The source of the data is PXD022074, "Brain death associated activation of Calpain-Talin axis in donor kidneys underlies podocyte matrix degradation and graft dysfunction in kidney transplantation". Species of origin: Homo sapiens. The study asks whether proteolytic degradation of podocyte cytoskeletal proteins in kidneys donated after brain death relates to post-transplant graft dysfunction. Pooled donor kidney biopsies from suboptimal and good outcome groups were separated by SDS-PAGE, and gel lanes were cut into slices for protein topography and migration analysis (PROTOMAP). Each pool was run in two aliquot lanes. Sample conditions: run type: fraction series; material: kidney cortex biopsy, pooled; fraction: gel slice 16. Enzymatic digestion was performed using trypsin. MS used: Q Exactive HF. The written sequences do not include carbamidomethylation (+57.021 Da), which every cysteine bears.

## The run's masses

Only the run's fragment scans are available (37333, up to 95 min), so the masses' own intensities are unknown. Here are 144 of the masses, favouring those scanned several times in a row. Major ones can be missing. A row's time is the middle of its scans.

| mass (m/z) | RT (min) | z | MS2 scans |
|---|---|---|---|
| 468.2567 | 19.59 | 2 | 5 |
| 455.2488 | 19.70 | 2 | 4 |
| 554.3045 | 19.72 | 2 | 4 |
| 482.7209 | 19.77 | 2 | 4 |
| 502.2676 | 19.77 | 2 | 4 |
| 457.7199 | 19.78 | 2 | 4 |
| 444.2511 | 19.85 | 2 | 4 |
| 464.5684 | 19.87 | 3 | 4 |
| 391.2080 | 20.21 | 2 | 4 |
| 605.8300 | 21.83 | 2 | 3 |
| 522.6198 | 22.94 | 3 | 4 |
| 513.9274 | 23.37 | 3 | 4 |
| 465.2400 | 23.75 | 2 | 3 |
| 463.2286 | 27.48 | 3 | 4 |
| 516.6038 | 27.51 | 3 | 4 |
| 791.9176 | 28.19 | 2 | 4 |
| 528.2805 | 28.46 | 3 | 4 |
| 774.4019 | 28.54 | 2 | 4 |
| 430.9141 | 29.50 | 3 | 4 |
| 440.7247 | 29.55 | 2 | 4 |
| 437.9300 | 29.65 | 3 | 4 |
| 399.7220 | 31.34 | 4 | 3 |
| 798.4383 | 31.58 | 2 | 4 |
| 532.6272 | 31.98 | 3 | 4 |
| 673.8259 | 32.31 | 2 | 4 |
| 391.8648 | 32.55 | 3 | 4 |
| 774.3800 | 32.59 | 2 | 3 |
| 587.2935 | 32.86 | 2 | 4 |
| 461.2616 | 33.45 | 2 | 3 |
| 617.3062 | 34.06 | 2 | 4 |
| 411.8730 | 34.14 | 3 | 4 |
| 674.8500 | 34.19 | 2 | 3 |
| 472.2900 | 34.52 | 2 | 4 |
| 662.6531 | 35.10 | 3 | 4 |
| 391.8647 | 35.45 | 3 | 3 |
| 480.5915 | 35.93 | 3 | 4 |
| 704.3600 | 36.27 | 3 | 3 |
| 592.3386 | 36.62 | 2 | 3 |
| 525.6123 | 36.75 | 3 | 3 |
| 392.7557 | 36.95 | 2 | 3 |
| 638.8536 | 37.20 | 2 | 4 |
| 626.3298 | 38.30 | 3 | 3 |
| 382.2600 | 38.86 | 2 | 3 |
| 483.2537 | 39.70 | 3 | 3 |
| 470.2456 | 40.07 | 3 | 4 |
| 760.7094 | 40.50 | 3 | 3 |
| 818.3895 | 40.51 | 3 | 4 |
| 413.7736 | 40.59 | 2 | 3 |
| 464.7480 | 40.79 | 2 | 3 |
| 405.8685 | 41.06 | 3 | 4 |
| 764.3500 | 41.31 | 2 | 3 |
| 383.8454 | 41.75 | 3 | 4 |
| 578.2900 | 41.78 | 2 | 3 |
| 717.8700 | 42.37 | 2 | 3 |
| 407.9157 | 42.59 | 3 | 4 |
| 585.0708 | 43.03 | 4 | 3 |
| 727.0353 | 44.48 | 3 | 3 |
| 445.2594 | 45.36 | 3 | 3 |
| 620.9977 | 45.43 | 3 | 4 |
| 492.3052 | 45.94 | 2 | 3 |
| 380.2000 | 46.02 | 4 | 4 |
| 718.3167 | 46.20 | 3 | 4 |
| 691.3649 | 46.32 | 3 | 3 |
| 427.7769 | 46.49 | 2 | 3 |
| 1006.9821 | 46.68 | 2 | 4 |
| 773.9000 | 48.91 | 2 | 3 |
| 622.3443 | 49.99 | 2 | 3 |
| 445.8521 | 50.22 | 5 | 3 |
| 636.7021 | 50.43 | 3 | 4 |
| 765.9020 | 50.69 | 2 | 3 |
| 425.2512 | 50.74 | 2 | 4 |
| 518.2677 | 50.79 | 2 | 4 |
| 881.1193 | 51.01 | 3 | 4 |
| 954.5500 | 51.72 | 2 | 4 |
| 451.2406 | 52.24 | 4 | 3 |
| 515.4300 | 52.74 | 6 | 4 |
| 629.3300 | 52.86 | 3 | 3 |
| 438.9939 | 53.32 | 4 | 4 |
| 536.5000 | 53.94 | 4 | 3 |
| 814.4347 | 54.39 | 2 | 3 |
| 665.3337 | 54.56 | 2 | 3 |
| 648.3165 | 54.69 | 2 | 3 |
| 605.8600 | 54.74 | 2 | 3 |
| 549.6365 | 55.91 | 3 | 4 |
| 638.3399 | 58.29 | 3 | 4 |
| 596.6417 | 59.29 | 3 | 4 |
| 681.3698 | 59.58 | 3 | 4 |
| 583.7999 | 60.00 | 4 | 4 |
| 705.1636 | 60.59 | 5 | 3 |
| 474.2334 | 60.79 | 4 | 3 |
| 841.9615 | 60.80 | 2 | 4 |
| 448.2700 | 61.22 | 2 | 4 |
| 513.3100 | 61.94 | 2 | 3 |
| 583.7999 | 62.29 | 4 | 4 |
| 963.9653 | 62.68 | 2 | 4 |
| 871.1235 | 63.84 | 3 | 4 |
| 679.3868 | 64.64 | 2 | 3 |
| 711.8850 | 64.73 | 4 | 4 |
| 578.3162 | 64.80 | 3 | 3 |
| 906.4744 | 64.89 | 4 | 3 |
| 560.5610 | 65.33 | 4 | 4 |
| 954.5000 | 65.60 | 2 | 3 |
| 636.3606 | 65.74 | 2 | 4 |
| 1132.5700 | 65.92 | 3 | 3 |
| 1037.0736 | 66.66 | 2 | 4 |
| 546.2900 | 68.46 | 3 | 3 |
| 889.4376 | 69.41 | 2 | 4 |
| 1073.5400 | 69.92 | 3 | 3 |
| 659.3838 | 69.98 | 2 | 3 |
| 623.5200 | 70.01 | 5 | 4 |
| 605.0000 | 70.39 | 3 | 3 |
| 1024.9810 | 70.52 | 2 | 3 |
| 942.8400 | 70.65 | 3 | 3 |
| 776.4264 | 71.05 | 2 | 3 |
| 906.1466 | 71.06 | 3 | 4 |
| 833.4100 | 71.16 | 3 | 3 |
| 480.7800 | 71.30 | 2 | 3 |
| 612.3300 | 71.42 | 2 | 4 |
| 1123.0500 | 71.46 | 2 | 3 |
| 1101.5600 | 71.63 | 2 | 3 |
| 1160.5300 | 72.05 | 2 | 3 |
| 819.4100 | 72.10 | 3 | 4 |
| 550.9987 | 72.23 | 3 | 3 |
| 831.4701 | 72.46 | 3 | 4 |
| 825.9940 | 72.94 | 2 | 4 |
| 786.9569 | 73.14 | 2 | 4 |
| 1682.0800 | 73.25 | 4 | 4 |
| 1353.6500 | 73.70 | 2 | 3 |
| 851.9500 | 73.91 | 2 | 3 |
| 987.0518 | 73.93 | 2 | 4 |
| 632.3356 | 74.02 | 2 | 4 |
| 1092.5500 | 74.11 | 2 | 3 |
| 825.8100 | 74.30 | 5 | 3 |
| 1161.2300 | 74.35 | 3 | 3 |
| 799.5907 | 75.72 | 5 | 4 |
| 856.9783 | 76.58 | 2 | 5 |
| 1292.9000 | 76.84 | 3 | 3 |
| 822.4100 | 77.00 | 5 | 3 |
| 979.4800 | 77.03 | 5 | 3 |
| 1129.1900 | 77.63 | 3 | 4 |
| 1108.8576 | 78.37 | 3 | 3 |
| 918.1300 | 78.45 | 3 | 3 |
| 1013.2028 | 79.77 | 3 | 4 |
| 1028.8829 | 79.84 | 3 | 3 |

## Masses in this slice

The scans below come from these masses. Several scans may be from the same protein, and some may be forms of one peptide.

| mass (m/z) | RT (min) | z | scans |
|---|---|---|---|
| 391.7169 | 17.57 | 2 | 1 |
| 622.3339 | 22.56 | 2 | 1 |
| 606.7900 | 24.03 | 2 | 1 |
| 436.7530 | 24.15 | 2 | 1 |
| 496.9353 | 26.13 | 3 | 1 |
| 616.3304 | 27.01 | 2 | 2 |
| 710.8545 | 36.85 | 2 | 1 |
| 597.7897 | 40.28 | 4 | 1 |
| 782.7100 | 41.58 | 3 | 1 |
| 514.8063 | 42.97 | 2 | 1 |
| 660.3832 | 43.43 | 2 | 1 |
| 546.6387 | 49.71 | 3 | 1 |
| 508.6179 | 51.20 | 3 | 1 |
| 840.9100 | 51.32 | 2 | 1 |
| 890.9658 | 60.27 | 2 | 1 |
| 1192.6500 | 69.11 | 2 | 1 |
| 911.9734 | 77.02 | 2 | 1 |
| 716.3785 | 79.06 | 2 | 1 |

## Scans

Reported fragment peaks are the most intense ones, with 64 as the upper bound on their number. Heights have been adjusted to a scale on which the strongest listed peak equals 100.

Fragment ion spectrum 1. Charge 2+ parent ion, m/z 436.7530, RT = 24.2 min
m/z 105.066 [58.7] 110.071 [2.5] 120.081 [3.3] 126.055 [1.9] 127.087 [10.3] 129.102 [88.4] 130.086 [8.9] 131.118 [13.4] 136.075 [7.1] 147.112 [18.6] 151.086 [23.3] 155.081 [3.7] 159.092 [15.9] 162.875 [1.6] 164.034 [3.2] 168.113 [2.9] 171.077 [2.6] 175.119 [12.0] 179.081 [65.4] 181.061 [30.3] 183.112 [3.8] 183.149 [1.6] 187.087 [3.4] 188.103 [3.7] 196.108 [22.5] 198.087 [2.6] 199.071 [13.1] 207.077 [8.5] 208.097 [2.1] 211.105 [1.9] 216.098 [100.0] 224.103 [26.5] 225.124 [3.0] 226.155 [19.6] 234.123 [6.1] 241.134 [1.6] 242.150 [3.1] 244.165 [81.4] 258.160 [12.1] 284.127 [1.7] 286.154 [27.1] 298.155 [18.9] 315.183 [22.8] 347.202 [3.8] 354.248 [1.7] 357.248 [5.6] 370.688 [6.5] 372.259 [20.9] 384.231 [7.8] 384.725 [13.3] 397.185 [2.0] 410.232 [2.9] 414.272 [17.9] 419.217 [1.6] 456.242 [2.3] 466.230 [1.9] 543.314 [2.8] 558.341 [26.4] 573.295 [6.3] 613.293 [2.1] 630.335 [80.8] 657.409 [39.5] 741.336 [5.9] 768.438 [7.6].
Proposed peptides: {"SQVWKPK": 0.99}
Annotated peaks: 147.112: y1; 244.165: y2; 372.259: y3; 558.341: y4; 657.409: y5; 216.098: b2; 129.102: y1-H2O; 130.086: y1-NH3; 226.155: y2-H2O; 354.248: y3-H2O; 768.438: y6-NH3; 384.725: y6-NH3^2; 198.087: b2-H2O; 199.071: b2-NH3; 188.103: a2; 159.092: Imm-W

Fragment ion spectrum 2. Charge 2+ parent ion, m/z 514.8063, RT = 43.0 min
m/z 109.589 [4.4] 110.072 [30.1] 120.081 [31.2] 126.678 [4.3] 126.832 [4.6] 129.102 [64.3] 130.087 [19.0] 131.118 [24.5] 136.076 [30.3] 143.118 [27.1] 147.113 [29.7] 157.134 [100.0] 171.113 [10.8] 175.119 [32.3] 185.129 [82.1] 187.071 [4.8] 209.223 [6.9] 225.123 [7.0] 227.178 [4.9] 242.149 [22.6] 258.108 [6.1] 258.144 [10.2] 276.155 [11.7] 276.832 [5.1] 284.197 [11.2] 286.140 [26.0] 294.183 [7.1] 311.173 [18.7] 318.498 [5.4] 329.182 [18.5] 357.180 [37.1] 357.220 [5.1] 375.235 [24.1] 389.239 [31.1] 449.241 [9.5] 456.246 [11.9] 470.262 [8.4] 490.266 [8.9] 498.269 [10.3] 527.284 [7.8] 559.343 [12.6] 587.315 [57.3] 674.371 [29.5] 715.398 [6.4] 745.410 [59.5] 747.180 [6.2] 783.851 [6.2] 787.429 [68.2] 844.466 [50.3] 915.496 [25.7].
Proposed peptides: {"LAVADAVIEK": 0.90}
Annotated peaks: 147.113: y1; 276.155: y2; 389.239: y3; 559.343: y5; 674.371: y6; 745.410: y7; 185.129: b2; 284.197: b3; 470.262: b5; 129.102: y1-H2O; 130.087: y1-NH3; 258.144: y2-H2O; 157.134: a2; 143.118: internal AV-CO; 171.113: internal AV; 187.071: internal AD; 242.149: internal AVA; 258.108: internal ADA; 286.140: internal VAD

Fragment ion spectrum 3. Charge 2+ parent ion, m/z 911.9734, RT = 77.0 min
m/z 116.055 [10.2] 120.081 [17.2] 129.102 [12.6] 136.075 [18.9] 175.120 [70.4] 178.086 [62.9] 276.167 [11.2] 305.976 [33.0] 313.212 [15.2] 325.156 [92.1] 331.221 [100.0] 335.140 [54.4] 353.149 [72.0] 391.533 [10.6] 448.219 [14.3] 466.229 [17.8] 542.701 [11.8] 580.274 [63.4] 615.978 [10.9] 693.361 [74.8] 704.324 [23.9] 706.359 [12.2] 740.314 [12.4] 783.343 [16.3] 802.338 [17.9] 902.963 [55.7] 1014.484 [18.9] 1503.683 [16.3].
Proposed peptides: {"[+42.0106]-YFLNLVLVDEEDRR": 0.90}
Annotated peaks: 175.120: y1; 331.221: y2; 704.324: y5; 353.149: b2; 466.229: b3; 580.274: b4; 693.361: b5; 313.212: y2-H2O; 802.338: y6-NH3; 1014.484: y8-NH3; 335.140: b2-H2O; 448.219: b3-H2O; 178.086: a1; 325.156: a2; 902.963: precursor-H2O^2; 120.081: Imm-F; 136.075: Imm-Y

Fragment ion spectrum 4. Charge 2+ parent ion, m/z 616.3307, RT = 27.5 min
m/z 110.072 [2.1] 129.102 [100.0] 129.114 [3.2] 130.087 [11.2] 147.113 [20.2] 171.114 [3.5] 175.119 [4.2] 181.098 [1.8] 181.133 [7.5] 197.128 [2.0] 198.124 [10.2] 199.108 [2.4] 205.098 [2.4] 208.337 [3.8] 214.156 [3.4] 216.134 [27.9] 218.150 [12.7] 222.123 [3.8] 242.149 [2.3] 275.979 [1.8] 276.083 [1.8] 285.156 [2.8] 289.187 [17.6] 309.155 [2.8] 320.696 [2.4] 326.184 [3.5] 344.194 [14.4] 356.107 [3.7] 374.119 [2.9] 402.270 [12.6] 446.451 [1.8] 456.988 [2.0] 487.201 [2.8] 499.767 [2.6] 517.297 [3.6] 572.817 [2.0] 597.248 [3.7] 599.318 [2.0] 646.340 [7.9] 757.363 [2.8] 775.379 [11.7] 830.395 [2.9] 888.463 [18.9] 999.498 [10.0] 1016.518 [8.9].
Proposed peptides: {"SKQLEEDIAAK": 0.99}
Annotated peaks: 147.113: y1; 218.150: y2; 289.187: y3; 402.270: y4; 517.297: y5; 646.340: y6; 775.379: y7; 888.463: y8; 1016.518: y9; 572.817: y10^2; 216.134: b2; 344.194: b3; 830.395: b7; 129.102: y1-H2O; 130.087: y1-NH3; 757.363: y7-H2O; 999.498: y9-NH3; 499.767: y9-H2O^2; 198.124: b2-H2O; 199.108: b2-NH3; 326.184: b3-H2O; 285.156: b5-NH3^2; 214.156: internal QL-CO; 242.149: internal QL; 356.107: internal EED-H2O; 374.119: internal EED; 487.201: internal LEED

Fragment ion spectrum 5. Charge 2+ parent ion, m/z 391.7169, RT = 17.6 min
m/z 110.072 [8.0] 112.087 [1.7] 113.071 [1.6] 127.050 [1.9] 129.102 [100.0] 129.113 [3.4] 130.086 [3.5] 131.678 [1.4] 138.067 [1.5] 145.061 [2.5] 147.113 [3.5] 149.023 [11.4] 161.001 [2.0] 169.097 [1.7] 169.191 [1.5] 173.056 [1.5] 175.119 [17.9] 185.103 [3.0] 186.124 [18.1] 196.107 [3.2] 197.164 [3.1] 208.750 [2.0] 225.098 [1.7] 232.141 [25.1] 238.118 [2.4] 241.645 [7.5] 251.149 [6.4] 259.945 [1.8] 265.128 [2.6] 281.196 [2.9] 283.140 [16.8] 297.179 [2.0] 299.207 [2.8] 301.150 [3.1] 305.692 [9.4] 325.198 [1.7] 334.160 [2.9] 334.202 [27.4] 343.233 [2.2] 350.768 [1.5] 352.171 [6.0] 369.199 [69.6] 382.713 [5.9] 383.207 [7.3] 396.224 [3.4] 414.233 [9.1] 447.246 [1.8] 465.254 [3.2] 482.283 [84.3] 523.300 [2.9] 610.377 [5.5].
Proposed peptides: {"GDKLGHR": 0.95}
Annotated peaks: 175.119: y1; 369.199: y3; 482.283: y4; 241.645: y4^2; 610.377: y5; 305.692: y5^2; 173.056: b2; 301.150: b3; 414.233: b4; 352.171: y3-NH3; 465.254: y4-NH3; 297.179: y5-NH3^2; 283.140: b3-H2O; 396.224: b4-H2O; 145.061: a2; 382.713: precursor-H2O^2; 383.207: precursor-NH3^2; 299.207: internal KLG; 110.072: Imm-H; 112.087: Imm-R-NH3; 129.113: Imm-R

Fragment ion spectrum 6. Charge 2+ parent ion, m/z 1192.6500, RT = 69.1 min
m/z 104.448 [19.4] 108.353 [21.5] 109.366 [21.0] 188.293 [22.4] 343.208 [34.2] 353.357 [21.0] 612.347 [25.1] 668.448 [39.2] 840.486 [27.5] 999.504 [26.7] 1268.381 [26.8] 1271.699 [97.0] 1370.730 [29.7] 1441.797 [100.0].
Proposed peptides: {"GIIEMADLVAVTKSDGDLIVPAR at M+1": 0.60, "none of these": 0.40}
Annotated peaks: 343.208: y3; 668.448: y6; 840.486: y8; 1271.699: y12; 1441.797: y14

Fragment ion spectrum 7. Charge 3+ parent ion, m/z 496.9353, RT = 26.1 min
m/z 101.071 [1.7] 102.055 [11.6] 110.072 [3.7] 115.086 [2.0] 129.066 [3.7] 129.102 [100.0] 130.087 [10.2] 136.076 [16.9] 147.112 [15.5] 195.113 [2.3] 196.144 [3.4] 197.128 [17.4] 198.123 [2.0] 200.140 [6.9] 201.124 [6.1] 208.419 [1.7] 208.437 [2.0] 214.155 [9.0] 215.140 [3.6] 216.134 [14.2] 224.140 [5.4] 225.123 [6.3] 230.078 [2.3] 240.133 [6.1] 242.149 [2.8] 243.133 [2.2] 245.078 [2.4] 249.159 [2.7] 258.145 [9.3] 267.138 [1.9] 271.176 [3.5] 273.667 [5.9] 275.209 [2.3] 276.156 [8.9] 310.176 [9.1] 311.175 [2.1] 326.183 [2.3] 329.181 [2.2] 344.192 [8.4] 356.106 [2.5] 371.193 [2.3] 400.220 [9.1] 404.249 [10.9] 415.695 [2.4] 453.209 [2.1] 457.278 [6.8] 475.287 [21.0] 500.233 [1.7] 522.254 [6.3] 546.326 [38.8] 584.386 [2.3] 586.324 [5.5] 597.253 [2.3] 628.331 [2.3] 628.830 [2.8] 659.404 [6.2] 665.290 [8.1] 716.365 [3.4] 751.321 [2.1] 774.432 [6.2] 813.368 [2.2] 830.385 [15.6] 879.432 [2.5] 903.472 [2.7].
Relative to scan 4, this peptide measures about 257.14 Da heavier. The peaks in common include scan 4's b2, b3, b7 and y1. Shifted by that mass: scan 4's y2 to 475.287 (y4 here), y3 to 546.326 (y5 here), y4 to 659.404 (y6 here), y5 to 774.432 (y7 here), y6 to 903.472 (y8 here).
Proposed peptides: {"SKQLEEDIAAKEK": 0.99}
Annotated peaks: 147.112: y1; 276.156: y2; 404.249: y3; 475.287: y4; 546.326: y5; 273.667: y5^2; 659.404: y6; 774.432: y7; 903.472: y8; 216.134: b2; 344.192: b3; 457.278: b4; 586.324: b5; 830.385: b7; 415.695: b7^2; 129.102: y1-H2O; 130.087: y1-NH3; 258.145: y2-H2O; 628.331: y11-H2O^2; 628.830: y11-NH3^2; 198.123: b2-H2O; 326.183: b3-H2O; 813.368: b7-NH3; 200.140: internal AK; 214.155: internal QL-CO; 215.140: internal LE-CO; 225.123: internal LE-H2O; 242.149: internal QL; 243.133: internal LE; 245.078: internal ED; 271.176: internal AAK; 329.181: internal AKE; 371.193: internal QLE; 400.220: internal AAKE; 500.233: internal QLEE; 101.071: Imm-Q; 102.055: Imm-E

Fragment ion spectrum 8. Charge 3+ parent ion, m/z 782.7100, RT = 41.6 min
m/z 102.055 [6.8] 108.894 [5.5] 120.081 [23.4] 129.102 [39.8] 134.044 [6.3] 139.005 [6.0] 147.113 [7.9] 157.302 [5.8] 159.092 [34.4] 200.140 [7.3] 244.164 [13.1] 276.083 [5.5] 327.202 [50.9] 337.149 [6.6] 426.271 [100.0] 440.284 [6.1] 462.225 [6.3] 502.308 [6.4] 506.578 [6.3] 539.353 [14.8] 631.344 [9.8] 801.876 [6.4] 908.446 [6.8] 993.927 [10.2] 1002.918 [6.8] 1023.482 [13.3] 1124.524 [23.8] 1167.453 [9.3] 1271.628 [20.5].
Proposed peptides: {"QAVKETCAWFTDNYEQARK at M+1": 0.90}
Annotated peaks: 147.113: y1; 502.308: y4; 631.344: y5; 908.446: y7; 1023.482: y8; 1124.524: y9; 129.102: y1-H2O; 102.055: Imm-E; 120.081: Imm-F; 159.092: Imm-W

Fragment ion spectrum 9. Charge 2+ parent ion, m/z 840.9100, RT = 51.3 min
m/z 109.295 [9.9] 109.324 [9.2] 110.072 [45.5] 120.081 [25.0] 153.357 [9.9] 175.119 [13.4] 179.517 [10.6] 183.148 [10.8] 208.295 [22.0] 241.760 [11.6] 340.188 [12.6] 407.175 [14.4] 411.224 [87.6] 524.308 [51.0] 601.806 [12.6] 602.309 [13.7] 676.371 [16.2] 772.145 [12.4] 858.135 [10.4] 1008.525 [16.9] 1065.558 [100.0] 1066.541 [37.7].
Proposed peptides: no peptide assigned

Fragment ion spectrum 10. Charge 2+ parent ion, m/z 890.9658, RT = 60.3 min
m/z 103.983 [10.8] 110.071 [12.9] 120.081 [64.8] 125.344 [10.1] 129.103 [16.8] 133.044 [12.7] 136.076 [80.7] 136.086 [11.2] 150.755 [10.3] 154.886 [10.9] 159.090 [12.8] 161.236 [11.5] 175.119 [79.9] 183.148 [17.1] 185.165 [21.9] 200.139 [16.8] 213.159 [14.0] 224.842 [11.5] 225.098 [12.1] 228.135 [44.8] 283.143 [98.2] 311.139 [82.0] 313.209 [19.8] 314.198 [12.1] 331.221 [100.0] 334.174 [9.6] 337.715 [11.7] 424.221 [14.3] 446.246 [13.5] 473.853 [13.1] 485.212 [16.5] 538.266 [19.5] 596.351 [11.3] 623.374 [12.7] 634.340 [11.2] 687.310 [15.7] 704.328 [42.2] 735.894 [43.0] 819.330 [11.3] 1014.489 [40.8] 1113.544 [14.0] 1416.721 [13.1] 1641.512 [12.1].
Against scan 3, the neutral mass is about 42.02 Da lighter. Shared peaks include that scan's y1, y2 and y5. Moved by the same mass: scan 3's b2 to 311.139, b3 to 424.221, b4 to 538.266.
Proposed peptides: {"YFLNLVLVDEEDRR": 0.99}
Annotated peaks: 175.119: y1; 331.221: y2; 446.246: y3; 704.328: y5; 735.894: y12^2; 311.139: b2; 424.221: b3; 538.266: b4; 313.209: y2-H2O; 314.198: y2-NH3; 687.310: y5-NH3; 1014.489: y8-NH3; 1113.544: y9-NH3; 283.143: a2; 185.165: internal LV-CO; 200.139: internal LN-CO; 213.159: internal LV; 228.135: internal LN; 120.081: Imm-F; 136.076: Imm-Y

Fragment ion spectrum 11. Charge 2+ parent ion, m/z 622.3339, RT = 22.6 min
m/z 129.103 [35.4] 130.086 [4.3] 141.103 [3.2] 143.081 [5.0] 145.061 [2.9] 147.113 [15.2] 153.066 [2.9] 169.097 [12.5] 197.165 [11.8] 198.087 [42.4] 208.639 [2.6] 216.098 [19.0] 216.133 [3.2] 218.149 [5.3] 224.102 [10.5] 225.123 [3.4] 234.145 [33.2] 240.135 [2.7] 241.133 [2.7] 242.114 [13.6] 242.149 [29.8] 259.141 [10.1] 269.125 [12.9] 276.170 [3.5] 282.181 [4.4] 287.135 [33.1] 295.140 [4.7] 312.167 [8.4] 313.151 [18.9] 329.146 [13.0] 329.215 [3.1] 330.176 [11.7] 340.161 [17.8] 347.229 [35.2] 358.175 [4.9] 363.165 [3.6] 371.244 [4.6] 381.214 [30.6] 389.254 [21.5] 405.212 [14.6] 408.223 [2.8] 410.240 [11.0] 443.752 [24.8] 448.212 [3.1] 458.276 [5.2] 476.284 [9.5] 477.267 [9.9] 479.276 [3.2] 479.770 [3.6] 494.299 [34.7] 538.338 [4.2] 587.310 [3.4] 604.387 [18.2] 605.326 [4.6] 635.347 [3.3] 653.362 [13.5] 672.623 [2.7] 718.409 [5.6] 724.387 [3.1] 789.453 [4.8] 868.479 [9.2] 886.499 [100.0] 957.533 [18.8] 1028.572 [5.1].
Proposed peptides: {"GSAAAPALQKDSK": 0.99}
Annotated peaks: 147.113: y1; 234.145: y2; 477.267: y4; 605.326: y5; 718.409: y6; 789.453: y7; 886.499: y8; 443.752: y8^2; 957.533: y9; 479.276: y9^2; 1028.572: y10; 145.061: b2; 216.098: b3; 287.135: b4; 358.175: b5; 129.103: y1-H2O; 130.086: y1-NH3; 216.133: y2-H2O; 587.310: y5-H2O; 198.087: b3-H2O; 269.125: b4-H2O; 340.161: b5-H2O; 259.141: a4; 330.176: a5; 141.103: internal AP-CO; 143.081: internal AA; 169.097: internal AP; 240.135: internal AAP; 242.149: internal LQ; 282.181: internal PAL; 410.240: internal PALQ; 538.338: internal PALQK; 653.362: internal PALQKD

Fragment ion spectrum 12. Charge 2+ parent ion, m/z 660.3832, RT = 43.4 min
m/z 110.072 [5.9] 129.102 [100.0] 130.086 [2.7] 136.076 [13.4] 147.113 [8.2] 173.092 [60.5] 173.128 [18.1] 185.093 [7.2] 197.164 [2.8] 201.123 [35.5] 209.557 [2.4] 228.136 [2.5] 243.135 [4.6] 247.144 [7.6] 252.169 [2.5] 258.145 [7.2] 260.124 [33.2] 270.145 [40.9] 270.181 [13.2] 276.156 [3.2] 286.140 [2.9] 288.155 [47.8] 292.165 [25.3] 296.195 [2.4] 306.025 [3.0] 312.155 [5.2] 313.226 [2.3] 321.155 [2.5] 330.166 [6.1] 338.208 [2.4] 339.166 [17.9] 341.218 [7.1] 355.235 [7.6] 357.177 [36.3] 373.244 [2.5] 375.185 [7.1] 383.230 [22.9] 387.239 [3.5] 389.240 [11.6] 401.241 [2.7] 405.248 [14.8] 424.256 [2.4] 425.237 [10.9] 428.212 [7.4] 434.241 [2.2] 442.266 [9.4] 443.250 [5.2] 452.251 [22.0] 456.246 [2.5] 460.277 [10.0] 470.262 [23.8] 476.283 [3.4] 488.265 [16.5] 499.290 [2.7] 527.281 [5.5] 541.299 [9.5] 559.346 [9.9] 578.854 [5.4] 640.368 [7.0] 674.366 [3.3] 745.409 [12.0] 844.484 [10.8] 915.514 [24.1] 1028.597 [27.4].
Against scan 2, the neutral mass is about 291.15 Da heavier. Recurring here: that scan's y1, y2, y3, y5, y6 and y7. Shifted by that mass: that scan's b2 to 476.283 (b4 here).
Proposed peptides: {"YKLAVADAVIEK": 0.95}
Annotated peaks: 147.113: y1; 276.156: y2; 389.240: y3; 559.346: y5; 674.366: y6; 745.409: y7; 844.484: y8; 915.514: y9; 1028.597: y10; 578.854: y11^2; 292.165: b2; 405.248: b3; 476.283: b4; 129.102: y1-H2O; 130.086: y1-NH3; 258.145: y2-H2O; 387.239: b3-H2O; 286.140: internal VAD; 313.226: internal KLA; 355.235: internal LAVA; 357.177: internal AVAD; 136.076: Imm-Y

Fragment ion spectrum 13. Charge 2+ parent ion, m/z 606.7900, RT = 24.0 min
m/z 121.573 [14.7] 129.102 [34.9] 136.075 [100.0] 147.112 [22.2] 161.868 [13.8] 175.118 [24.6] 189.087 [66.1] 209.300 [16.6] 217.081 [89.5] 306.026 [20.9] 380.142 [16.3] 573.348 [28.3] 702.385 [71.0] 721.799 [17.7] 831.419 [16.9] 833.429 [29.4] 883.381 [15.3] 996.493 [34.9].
Proposed peptides: {"SEYMEGNVRK": 0.99}
Annotated peaks: 147.112: y1; 573.348: y5; 702.385: y6; 833.429: y7; 996.493: y8; 217.081: b2; 380.142: b3; 129.102: y1-H2O; 189.087: a2; 136.075: Imm-Y

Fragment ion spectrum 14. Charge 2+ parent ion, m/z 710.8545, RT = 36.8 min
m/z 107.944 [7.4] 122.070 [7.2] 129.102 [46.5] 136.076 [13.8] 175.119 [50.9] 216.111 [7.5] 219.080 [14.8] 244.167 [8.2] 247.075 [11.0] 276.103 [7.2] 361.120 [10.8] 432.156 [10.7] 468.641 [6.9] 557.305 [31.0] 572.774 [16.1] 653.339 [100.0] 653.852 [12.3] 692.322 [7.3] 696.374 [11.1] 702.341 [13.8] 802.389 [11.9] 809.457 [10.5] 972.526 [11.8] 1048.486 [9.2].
Proposed peptides: {"DMNAYIRPSPTR": 0.99}
Annotated peaks: 175.119: y1; 557.305: y5; 653.339: y11^2; 247.075: b2; 361.120: b3; 432.156: b4; 1048.486: b9; 696.374: y6-NH3; 809.457: y7-NH3; 972.526: y8-NH3; 219.080: a2; 702.341: precursor-NH3^2; 136.076: Imm-Y

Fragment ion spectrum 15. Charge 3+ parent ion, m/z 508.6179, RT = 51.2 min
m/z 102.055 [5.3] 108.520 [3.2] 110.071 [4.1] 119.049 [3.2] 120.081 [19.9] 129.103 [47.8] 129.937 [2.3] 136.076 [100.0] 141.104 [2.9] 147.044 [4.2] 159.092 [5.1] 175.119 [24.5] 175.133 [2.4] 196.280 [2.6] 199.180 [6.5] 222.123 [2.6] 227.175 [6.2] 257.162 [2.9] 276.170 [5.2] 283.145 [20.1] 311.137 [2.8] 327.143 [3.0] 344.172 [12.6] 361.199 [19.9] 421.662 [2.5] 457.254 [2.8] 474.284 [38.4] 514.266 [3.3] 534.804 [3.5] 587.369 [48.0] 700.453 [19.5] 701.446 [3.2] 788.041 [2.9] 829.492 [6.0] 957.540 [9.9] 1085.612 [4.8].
Proposed peptides: {"YFKQQEIILWR": 0.99}
Annotated peaks: 175.119: y1; 361.199: y2; 474.284: y3; 587.369: y4; 700.453: y5; 829.492: y6; 957.540: y7; 1085.612: y8; 311.137: b2; 344.172: y2-NH3; 457.254: y3-NH3; 534.804: y8-NH3^2; 283.145: a2; 199.180: internal II-CO; 227.175: internal II; 257.162: internal KQ; 276.170: internal FK; 514.266: internal KQQE; 102.055: Imm-E; 120.081: Imm-F; 136.076: Imm-Y; 159.092: Imm-W

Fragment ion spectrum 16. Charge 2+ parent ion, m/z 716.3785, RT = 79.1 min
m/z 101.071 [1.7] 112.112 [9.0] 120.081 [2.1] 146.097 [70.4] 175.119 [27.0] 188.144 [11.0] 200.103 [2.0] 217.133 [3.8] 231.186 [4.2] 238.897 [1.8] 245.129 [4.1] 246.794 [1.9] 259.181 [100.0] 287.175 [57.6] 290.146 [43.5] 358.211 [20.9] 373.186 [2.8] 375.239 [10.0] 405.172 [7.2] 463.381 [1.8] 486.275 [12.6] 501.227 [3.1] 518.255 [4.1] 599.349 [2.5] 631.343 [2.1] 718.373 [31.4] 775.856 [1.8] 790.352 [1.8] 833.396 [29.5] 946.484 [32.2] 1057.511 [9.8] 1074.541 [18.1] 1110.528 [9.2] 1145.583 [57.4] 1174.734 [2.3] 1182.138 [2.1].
Proposed peptides: no reliable match

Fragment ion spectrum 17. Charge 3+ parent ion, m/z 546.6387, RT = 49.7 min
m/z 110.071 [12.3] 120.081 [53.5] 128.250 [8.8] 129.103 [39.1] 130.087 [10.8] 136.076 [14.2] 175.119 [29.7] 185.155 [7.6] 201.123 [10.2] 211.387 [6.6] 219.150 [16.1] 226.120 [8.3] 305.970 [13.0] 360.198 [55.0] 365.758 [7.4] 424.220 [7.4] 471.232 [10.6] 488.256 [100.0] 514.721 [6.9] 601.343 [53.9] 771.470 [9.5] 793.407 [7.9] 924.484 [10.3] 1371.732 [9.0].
Proposed peptides: {"FVDKLYTGLIQGQR": 0.90}
Annotated peaks: 175.119: y1; 360.198: y3; 488.256: y4; 601.343: y5; 924.484: b8; 471.232: y4-NH3; 219.150: a2; 120.081: Imm-F; 136.076: Imm-Y

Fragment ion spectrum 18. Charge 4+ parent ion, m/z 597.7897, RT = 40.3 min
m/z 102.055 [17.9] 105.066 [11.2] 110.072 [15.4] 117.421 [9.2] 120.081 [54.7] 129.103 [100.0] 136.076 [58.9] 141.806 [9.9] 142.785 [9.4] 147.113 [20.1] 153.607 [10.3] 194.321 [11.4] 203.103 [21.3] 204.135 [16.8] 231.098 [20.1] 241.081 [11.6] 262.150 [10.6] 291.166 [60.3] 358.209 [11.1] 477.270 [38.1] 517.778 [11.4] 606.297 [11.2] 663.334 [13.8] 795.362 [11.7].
Proposed peptides: {"TEDGKVEKHYLFYDGESVSGK": 0.90}
Annotated peaks: 147.113: y1; 204.135: y2; 291.166: y3; 477.270: y5; 663.334: y7; 231.098: b2; 129.103: y1-H2O; 203.103: a2; 102.055: Imm-E; 110.072: Imm-H; 120.081: Imm-F; 136.076: Imm-Y

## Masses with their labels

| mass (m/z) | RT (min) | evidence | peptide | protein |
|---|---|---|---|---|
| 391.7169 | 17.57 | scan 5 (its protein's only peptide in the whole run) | GDKLGHR | CASP4 (rests on one peptide) |
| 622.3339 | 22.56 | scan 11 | GSAAAPALQKDSK | WARS2 |
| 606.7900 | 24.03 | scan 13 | SEYMEGNVRK | ANPEP |
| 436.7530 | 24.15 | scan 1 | SQVWKPK | MMAA |
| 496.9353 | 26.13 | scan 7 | SKQLEEDIAAKEK | TPM1 |
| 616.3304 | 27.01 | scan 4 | SKQLEEDIAAK | TPM1 |
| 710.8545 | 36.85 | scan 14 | DMNAYIRPSPTR | MMAA |
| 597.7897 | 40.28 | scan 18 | TEDGKVEKHYLFYDGESVSGK | VPS26A |
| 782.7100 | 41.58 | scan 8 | QAVKETCAWFTDNYEQARK at M+1 | GFUS |
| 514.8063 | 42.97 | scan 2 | LAVADAVIEK | WARS2 |
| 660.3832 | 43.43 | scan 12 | YKLAVADAVIEK | WARS2 |
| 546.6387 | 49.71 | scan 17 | FVDKLYTGLIQGQR | MMAA |
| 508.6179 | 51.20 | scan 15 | YFKQQEIILWR | VPS26A |
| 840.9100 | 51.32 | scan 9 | unknown | - |
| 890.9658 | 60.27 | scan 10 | YFLNLVLVDEEDRR | VPS26A |
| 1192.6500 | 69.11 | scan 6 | GIIEMADLVAVTKSDGDLIVPAR at M+1 (uncertain) | MMAA, if the peptide is right |
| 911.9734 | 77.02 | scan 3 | [+42.0106]-YFLNLVLVDEEDRR | VPS26A |
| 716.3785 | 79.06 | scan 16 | unknown | - |

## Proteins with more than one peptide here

- Scans 1, 14 and 17: 3 peptides of Methylmalonic aciduria type A protein, mitochondrial (MMAA, Q8IVH4). These scans cover residues 85-98, 203-214 and 317-323 of its 418 residues. Scan 6 may belong here too.
- Scans 2, 11 and 12: 3 peptides of Tryptophan--tRNA ligase, mitochondrial (WARS2, Q9UGM6). These scans cover residues 22-34 and 302-313 of its 360 residues.
- Scans 3, 10, 15 and 18: 3 peptides of Vacuolar protein sorting-associated protein 26A (VPS26A, O75436). These scans cover residues 31-51 and 272-296 of its 327 residues.
- Scans 4 and 7: 2 peptides of Isoform 6 of Tropomyosin alpha-1 chain (TPM1, P09493-6). These scans cover residues 36-48 of its 284 residues.